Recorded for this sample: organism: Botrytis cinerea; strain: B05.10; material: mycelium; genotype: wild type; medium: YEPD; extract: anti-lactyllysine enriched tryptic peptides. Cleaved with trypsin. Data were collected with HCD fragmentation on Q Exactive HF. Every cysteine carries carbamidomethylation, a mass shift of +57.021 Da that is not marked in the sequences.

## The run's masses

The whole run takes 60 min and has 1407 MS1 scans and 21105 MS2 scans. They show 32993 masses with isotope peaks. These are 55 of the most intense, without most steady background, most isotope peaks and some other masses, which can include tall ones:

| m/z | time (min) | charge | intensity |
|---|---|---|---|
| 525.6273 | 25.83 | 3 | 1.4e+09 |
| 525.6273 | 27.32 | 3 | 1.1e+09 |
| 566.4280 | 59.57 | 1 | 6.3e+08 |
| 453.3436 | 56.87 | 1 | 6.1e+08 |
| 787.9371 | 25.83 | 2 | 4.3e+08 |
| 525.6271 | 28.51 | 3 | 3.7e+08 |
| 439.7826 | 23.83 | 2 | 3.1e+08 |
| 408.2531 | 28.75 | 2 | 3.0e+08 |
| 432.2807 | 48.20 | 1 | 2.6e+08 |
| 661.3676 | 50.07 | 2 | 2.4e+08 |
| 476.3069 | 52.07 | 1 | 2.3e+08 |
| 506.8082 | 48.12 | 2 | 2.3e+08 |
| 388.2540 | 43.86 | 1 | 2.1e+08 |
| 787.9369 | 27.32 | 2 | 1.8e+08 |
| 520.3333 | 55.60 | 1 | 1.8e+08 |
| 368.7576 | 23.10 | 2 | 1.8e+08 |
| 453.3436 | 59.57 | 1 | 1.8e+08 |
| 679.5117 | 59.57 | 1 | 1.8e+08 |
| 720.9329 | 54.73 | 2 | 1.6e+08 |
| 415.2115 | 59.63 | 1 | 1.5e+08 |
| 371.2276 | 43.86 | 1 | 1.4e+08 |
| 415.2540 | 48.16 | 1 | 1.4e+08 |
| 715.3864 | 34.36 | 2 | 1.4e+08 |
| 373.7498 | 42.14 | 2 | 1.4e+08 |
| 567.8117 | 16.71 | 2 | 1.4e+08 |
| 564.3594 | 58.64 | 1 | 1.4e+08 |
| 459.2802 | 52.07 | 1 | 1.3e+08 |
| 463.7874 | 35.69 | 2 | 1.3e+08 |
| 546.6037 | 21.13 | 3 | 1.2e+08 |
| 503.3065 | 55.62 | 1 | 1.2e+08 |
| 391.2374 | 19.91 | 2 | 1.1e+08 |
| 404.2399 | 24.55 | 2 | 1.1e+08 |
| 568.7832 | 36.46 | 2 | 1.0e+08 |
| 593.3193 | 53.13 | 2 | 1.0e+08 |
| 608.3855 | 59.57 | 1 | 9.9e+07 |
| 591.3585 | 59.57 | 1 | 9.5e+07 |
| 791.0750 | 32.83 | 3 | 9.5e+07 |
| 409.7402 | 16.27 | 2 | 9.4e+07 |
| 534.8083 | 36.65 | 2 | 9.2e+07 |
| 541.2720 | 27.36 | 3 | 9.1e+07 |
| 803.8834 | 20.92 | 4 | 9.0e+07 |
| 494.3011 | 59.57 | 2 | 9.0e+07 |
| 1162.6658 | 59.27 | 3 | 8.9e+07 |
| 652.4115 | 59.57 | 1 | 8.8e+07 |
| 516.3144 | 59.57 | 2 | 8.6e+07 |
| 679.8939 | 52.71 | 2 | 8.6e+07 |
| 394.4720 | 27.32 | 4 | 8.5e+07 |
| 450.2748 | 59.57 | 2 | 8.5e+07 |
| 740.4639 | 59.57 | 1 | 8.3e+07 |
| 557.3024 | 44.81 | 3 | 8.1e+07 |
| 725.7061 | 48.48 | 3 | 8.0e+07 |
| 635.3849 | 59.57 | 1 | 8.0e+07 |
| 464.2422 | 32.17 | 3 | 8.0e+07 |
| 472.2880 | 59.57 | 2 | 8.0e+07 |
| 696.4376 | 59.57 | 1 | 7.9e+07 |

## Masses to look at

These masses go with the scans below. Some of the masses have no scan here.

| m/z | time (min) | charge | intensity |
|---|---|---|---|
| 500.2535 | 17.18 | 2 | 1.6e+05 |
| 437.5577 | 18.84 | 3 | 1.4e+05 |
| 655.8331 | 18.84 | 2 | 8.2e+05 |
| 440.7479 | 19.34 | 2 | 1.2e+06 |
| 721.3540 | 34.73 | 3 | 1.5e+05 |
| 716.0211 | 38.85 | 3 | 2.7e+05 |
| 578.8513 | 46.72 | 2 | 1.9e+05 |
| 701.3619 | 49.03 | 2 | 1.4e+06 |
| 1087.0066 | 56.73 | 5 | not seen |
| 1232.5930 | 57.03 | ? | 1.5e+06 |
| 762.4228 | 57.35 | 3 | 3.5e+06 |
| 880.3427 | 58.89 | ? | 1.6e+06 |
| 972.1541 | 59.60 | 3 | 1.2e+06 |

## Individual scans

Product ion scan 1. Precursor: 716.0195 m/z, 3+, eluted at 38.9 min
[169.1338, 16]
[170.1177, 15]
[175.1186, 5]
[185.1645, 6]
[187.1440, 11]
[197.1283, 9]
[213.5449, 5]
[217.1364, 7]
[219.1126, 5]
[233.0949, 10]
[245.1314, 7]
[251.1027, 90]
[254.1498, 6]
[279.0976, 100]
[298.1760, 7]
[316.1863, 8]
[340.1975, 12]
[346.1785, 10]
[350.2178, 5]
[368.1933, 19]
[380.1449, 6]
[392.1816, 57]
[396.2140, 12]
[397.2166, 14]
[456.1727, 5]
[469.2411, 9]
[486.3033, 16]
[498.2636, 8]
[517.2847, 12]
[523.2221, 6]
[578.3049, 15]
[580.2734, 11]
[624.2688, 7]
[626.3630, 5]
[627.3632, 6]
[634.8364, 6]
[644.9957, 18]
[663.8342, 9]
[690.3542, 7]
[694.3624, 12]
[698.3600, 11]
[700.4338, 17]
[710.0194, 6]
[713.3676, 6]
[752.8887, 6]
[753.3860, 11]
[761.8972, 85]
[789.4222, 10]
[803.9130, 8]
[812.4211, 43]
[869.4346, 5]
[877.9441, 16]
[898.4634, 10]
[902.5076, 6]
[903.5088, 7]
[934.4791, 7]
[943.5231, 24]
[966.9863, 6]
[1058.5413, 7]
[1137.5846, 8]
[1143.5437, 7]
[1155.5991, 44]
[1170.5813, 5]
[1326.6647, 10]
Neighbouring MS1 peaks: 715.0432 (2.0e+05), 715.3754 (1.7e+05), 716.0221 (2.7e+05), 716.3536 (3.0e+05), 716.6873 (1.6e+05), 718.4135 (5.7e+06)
Candidates, best first:
1. DYLMTPVGNPDGADK(hib)PNKK 0.85
Marked peaks:
b2	279.10
a2	251.10
y14 2+	761.90
b3	392.18
y10	1155.60
y15 2+	812.42
y8	943.52
internal PVGN	368.19
y5	700.43
y16 2+	877.94
internal PV-CO	169.13
y4	486.30
y10 2+	578.30
internal PNK	340.20
y14-NH3 2+	753.39
internal PVGNPD	580.27
internal MT	233.09
internal LMT	346.18
y12	1326.66
internal PV	197.13
y12 2+	663.83
y10-H2O	1137.58
y15-NH3 2+	803.91
internal LM	245.13
b5	624.27
internal TPV	298.18
y9	1058.54
internal LM-CO	217.14
y17 2+	934.48
y13 2+	713.37
internal PVG	254.15
b4	523.22
y14-H2O 2+	752.89
precursor-H2O 3+	710.02
internal PDGAD	456.17
y16-NH3 2+	869.43

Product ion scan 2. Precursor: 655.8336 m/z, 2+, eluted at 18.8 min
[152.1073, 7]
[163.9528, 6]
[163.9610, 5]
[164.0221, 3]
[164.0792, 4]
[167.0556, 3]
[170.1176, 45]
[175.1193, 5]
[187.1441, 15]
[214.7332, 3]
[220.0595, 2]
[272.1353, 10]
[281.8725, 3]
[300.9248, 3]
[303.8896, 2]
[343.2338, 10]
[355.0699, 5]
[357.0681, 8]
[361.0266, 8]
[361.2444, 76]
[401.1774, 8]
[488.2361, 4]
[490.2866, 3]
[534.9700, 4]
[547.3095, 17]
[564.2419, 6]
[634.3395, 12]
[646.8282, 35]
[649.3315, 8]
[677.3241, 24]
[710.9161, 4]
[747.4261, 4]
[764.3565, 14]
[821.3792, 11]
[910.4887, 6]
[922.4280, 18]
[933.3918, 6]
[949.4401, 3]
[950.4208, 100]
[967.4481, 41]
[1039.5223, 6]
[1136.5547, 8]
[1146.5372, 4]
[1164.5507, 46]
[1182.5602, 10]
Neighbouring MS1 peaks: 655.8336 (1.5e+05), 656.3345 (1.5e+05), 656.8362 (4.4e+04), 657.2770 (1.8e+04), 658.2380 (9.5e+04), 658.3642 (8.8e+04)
Candidates, best first:
1. RDEYLSGEK(hib)K 0.90
Marked peaks:
b8	950.42
y2	361.24
b9	1164.55
precursor-H2O 2+	646.83
b5	677.32
a8	922.43
y4	547.31
b6	764.36
y5	634.34
b7	821.38
b2	272.14
y2-H2O	343.23
b3	401.18
y9-H2O	1136.55
a5	649.33
y7	910.49
y8	1039.52
b4	564.24
b8-NH3	933.39
b9-H2O	1146.54
y6	747.43
internal SGEK(hib)	488.24
y3	490.29

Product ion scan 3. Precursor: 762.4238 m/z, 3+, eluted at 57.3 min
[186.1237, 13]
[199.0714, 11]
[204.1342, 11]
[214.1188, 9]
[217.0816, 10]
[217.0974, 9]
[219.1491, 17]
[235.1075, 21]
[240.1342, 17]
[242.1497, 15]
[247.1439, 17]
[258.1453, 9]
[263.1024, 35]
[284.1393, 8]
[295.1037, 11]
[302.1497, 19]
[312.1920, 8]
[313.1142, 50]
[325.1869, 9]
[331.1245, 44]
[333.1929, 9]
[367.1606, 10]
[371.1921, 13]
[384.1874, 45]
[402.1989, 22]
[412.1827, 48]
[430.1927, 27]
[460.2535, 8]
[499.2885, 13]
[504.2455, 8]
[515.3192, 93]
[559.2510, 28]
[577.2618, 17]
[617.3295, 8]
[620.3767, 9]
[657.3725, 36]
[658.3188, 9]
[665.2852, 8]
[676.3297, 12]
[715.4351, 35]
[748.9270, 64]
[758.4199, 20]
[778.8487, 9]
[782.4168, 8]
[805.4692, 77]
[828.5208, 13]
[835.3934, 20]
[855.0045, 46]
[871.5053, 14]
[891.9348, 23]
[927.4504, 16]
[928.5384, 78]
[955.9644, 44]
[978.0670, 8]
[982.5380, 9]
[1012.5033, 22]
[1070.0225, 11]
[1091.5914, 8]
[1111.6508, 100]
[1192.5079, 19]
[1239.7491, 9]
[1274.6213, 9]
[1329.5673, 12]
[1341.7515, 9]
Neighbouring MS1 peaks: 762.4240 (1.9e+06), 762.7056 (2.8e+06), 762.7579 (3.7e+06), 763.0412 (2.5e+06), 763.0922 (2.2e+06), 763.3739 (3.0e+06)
Candidates, best first:
1. ESNVFVIGAEKPWISLPK(hib)GK 0.85
Marked peaks:
y9	1111.65
y4	515.32
y16 2+	928.54
y14 2+	805.47
y13 2+	748.93
b3-H2O	313.11
b4-H2O	412.18
y15 2+	855.00
b3	331.12
y6	715.44
b5-H2O	559.25
b4	430.19
a4	402.20
internal VF-CO	219.15
internal VF	247.14
b5	577.26
internal EK-H2O	240.13
internal IGA	242.15
internal IGAE	371.19
y2-H2O	186.12
y8-NH3 2+	499.29
y7	828.52
b6	676.33
y2	204.13
b2-H2O	199.07
b2	217.08
y10 2+	620.38
b6-H2O	658.32
y10	1239.75
internal EK	258.15
internal NV	214.12
internal PK(hib)	312.19
y17 2+	978.07
internal NVFV	460.25
internal PW	284.14

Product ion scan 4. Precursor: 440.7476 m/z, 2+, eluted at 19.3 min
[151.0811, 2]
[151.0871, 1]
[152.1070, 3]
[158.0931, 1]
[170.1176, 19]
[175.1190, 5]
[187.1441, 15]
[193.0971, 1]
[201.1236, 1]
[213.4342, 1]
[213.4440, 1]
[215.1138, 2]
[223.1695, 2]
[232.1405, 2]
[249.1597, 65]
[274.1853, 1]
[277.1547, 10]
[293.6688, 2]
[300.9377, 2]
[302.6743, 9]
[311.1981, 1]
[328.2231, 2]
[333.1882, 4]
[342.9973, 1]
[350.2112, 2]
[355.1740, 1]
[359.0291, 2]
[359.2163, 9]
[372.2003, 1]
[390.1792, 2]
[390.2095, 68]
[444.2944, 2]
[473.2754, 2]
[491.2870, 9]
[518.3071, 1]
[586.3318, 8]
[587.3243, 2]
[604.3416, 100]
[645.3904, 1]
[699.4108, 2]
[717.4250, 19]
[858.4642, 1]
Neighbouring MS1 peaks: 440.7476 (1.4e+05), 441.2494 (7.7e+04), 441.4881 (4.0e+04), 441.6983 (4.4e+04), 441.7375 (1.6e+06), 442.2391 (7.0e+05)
Candidates, best first:
1. YLK(hib)GTGR 0.90
Marked peaks:
y5	604.34
y4	390.21
a2	249.16
y6	717.43
b2	277.15
b3	491.29
y5 2+	302.67
y6 2+	359.22
y5-H2O	586.33
y1	175.12
y3	333.19
y2	232.14
y5-H2O 2+	293.67
internal LK(hib)	328.22
y6-H2O 2+	350.21
b3-H2O	473.28
y6-H2O	699.41
y2-NH3	215.11
y1-NH3	158.09
y4-H2O	372.20

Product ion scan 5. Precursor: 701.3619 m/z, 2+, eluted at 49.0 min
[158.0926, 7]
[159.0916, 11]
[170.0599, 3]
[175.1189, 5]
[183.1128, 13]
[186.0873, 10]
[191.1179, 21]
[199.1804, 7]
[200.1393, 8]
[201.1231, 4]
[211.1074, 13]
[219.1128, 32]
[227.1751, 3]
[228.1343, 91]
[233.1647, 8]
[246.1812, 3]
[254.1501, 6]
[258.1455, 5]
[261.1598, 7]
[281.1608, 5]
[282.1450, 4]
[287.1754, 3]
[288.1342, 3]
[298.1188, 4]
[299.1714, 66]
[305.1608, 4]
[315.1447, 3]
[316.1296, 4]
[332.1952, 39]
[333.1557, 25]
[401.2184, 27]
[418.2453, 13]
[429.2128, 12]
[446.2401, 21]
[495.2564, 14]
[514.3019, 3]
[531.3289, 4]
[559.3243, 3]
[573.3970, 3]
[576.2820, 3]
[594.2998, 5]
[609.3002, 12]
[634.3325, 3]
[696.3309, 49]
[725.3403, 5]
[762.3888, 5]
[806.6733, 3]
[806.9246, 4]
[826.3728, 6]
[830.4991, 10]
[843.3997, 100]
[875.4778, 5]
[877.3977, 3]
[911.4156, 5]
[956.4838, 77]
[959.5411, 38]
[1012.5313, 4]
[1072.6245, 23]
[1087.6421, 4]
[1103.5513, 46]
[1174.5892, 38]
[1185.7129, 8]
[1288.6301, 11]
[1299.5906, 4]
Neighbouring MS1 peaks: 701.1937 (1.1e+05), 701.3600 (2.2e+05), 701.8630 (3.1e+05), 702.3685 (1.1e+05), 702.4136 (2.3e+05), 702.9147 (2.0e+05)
Candidates, best first:
1. INAFLFSNYGQK 0.99
Marked peaks:
y7	843.40
b2	228.13
y8	956.48
b3	299.17
y6	696.33
y9	1103.55
y3	332.20
y10	1174.59
internal AF	219.11
internal NAF	333.16
internal AF-CO	191.12
b4	446.24
y4	495.26
b2-NH3	211.11
a4	418.25
b4-NH3	429.21
y5	609.30
y11	1288.63
internal NA	186.09
a2	200.14
internal FL-CO	233.16
internal NA-CO	158.09
internal FL	261.16
y7-NH3	826.37
y2-NH3	258.15
b3-H2O	281.16
b3-NH3	282.15
a5	531.33
b5	559.32

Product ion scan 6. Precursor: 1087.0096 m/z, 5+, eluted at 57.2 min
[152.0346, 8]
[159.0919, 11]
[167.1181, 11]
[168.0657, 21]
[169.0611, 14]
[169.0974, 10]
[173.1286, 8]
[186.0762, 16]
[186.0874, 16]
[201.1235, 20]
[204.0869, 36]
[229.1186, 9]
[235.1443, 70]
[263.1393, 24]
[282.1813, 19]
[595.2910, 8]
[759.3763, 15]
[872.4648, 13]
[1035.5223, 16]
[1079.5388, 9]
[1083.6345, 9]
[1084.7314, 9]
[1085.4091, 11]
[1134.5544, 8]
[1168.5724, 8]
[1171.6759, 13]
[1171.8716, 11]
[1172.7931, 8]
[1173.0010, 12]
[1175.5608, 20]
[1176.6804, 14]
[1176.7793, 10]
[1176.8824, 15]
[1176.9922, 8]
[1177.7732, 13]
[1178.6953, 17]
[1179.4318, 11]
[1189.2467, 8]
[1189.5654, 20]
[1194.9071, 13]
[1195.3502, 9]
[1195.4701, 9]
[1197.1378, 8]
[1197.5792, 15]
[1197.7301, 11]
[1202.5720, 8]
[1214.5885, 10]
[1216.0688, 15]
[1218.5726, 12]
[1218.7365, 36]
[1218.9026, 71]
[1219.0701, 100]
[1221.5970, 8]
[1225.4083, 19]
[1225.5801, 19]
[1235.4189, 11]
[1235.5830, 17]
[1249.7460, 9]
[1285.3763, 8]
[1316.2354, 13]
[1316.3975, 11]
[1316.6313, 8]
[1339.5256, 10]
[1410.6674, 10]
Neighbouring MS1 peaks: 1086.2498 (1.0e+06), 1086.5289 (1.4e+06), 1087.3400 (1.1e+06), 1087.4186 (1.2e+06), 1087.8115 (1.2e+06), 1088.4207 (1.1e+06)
Candidates, best first: not identified

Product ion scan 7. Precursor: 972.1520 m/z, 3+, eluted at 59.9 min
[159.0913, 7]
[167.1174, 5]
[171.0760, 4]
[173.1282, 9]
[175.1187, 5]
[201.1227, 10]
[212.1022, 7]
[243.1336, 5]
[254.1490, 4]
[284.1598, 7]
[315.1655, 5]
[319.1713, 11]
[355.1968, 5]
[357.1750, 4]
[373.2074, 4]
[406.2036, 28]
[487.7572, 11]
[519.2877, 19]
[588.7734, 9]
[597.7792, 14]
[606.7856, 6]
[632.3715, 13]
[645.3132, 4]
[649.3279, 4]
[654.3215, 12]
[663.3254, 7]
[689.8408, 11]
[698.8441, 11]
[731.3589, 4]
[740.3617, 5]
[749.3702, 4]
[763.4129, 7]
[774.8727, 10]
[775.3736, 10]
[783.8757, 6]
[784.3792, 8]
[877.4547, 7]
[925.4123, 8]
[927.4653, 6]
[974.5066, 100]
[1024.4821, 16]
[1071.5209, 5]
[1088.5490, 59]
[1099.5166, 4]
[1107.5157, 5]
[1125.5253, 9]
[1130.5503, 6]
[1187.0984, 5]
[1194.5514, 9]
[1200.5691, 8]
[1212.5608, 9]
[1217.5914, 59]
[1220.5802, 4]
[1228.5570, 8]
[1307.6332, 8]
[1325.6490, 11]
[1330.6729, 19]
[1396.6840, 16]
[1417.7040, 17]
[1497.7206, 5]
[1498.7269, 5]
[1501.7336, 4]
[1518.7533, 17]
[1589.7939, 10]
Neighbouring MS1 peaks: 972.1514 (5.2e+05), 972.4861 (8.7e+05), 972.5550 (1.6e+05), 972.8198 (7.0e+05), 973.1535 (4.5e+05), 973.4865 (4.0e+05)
Candidates, best first:
1. GTLEGHSGWVTSLATSLENPNMLLSGSR 0.99
Marked peaks:
y9	974.51
y10	1088.55
y11	1217.59
y4	406.20
y12	1330.67
y5	519.29
y13	1417.70
y14	1518.75
b10	1024.48
b14	1396.68
b12-H2O 2+	597.78
y6	632.37
b13-H2O 2+	654.32
y9 2+	487.76
y3	319.17
b14 2+	698.84
b13	1325.65
b14-H2O 2+	689.84
internal VT	201.12
y15	1589.79
internal VT-CO	173.13
b11	1125.53
b12	1212.56
b12-H2O	1194.55
b13-H2O	1307.63
b16-H2O 2+ iso1	784.38
y11-NH3	1200.57
b9	925.41
y8	877.45
immonium W	159.09
y7	763.41
internal NP	212.10
b13 2+	663.33
b16-H2O 2+	783.88
b12 2+	606.79
y1	175.12
b15-H2O 2+	740.36
y10-NH3	1071.52
internal LE	243.13
b11-H2O	1107.52
b15 iso1	1498.73
b15	1497.72
b15 2+	749.37
y7-H2O 2+	373.21
y14-NH3	1501.73
b3-H2O	254.15
internal LEN	357.18

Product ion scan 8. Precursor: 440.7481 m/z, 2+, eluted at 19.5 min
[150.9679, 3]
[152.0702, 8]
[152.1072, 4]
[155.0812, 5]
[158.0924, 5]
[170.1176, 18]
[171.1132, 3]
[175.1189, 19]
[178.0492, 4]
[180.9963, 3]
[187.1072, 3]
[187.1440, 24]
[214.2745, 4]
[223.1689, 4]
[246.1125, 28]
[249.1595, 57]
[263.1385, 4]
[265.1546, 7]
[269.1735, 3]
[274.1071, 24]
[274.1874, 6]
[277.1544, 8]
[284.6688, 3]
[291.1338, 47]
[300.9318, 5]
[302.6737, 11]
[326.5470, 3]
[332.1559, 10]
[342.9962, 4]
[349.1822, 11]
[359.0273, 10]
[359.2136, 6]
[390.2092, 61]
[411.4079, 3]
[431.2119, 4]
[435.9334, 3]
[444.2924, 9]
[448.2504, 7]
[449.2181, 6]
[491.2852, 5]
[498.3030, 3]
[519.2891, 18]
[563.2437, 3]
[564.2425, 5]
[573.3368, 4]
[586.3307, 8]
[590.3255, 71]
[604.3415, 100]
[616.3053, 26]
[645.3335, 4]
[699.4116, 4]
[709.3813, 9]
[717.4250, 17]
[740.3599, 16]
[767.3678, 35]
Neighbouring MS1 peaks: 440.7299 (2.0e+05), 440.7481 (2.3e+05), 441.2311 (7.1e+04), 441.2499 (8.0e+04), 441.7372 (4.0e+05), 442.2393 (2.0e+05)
Same precursor as scan 4 and at about the same time. The peaks in common include scan 4's b2, b3, y1, y4, y5, y5 2+, y6 and y6 2+.
Candidates, best first:
1. YLK(hib)GTGR 0.90
Marked peaks:
y5	604.34
y4	390.21
a2	249.16
y1	175.12
y6	717.43
y5 2+	302.67
b2	277.15
y5-H2O	586.33
y6 2+	359.21
b3	491.29
y1-NH3	158.09
y6-H2O	699.41

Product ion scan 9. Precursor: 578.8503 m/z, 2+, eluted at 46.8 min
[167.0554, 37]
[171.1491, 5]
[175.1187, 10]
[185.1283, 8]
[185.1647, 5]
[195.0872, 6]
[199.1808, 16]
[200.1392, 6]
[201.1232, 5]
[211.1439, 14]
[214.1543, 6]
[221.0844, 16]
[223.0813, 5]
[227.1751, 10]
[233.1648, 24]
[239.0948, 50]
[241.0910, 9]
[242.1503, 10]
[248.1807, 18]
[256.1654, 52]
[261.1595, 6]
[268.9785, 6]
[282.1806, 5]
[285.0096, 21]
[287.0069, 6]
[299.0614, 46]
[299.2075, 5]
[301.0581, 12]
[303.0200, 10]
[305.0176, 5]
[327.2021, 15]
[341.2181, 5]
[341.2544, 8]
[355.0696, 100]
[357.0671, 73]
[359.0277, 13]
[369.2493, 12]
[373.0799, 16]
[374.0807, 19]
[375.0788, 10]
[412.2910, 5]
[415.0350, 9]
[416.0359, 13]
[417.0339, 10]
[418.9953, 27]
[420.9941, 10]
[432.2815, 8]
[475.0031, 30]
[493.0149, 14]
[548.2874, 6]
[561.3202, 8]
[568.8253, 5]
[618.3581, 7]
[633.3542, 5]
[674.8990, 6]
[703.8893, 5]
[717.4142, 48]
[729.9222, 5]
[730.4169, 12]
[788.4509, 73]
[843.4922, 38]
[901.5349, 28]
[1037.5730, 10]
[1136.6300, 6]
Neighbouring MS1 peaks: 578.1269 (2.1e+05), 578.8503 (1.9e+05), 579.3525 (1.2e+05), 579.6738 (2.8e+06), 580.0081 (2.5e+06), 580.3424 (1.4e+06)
Candidates, best first:
1. AALLAGVETLAK 0.90
Marked peaks:
y8	788.45
b3	256.17
y7	717.41
y9	901.53
b4	369.25
internal LAG	242.15
a4	341.25
y4	432.28
y5	561.32
y2-H2O	200.14
y2-NH3	201.12
internal LAGV	341.22

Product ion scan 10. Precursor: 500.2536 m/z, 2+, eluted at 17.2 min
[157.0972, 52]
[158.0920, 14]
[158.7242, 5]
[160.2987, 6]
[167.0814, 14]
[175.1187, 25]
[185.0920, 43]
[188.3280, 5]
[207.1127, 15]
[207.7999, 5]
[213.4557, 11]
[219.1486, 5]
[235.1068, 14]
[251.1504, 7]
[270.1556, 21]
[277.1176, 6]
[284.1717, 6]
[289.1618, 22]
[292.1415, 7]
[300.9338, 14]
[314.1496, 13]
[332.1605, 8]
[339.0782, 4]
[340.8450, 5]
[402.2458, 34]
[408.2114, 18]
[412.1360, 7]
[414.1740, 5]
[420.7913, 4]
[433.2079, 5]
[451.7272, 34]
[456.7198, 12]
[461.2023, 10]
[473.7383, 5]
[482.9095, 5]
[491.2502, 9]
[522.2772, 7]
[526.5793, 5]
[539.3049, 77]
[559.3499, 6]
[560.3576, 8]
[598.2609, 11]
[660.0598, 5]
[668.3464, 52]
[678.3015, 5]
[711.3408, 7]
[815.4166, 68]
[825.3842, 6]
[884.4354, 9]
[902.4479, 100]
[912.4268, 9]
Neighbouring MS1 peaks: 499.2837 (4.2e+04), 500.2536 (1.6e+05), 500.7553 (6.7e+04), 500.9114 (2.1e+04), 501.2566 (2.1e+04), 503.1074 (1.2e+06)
Candidates, best first:
1. PSFEHLNR 0.99
Marked peaks:
y7	902.45
y4	539.30
y6	815.42
a2	157.10
y5	668.35
b2	185.09
y3	402.25
y7 2+	451.73
y1	175.12
y2	289.16
y4 2+	270.16
y6 2+	408.21
internal SF-CO	207.11
b2-H2O	167.08
y1-NH3	158.09
internal SF	235.11
b3-H2O	314.15
b5	598.26
b4	461.20
y7-H2O	884.44
precursor-H2O 2+	491.25
b3	332.16
internal HL	251.15
b6	711.34
y4-NH3	522.28
internal FE	277.12
b7	825.38
internal FEH	414.17
a4	433.21

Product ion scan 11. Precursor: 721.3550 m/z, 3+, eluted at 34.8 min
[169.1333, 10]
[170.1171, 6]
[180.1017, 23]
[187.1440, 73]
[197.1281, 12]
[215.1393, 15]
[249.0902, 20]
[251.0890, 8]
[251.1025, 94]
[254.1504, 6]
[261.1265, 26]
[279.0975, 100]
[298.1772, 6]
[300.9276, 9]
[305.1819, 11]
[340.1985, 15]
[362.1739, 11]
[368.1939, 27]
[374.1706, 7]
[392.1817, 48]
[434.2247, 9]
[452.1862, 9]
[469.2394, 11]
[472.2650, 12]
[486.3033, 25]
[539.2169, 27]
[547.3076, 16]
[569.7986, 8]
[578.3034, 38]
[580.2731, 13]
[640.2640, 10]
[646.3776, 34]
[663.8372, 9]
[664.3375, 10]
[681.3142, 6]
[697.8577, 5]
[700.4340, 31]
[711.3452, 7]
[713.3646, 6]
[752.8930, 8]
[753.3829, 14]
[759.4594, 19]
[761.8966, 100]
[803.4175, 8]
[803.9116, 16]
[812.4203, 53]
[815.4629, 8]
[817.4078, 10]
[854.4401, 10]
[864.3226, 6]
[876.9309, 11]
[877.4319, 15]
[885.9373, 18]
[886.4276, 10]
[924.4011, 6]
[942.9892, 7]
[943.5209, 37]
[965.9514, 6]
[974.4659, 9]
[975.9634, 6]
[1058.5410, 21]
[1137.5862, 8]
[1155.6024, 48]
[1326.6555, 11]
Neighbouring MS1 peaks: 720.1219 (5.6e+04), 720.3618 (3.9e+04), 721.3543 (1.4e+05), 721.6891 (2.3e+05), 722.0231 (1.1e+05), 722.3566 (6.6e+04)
Compared with scan 1, this peptide measures about 16.01 Da heavier. Shared peaks include that scan's y9, y10, y10 2+, y12, y12 2+, y13 2+, y14 2+ and y15 2+. Shifted by that mass, divided by the ion's charge: that scan's b4 to 539.22, b5 to 640.26, y16 2+ to 885.94.
Candidates, best first:
1. DYLM(ox)TPVGNPDGADK(hib)PNKK 0.85
Marked peaks:
b2	279.10
y14 2+	761.90
a2	251.10
y15 2+	812.42
b3	392.18
y10	1155.60
y10 2+	578.30
y8	943.52
y5	700.43
internal PVGN	368.19
b4	539.22
internal LM(ox)	261.13
y4	486.30
y9	1058.54
internal M(ox)T	249.09
y16 2+	885.94
y15-NH3 2+	803.91
internal PNK	340.20
y16-NH3 2+	877.43
y14-NH3 2+	753.38
internal PVGNPD	580.27
y8 2+	472.27
internal PV	197.13
y12	1326.66
internal LM(ox)T	362.17
y16-H2O 2+	876.93
y12 2+ iso1	664.34
internal PV-CO	169.13
b5	640.26
y12 2+	663.84
y10-H2O	1137.59
y6	815.46
y14-H2O 2+	752.89
y15-H2O 2+	803.42
b3-H2O	374.17
y13 2+	713.36
internal PVG	254.15
internal TPV	298.18

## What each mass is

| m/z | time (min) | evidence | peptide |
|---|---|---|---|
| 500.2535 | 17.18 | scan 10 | PSFEHLNR |
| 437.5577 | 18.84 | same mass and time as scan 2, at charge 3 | RDEYLSGEK(hib)K |
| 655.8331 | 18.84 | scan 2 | RDEYLSGEK(hib)K |
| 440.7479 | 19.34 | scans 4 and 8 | YLK(hib)GTGR |
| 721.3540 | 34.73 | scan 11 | DYLM(ox)TPVGNPDGADK(hib)PNKK |
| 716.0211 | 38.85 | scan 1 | DYLMTPVGNPDGADK(hib)PNKK |
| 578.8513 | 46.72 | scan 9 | AALLAGVETLAK |
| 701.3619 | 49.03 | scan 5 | INAFLFSNYGQK |
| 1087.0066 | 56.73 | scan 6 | unassigned |
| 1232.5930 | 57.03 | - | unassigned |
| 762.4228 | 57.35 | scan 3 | ESNVFVIGAEKPWISLPK(hib)GK |
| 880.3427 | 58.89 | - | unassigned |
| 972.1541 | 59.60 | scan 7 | GTLEGHSGWVTSLATSLENPNMLLSGSR |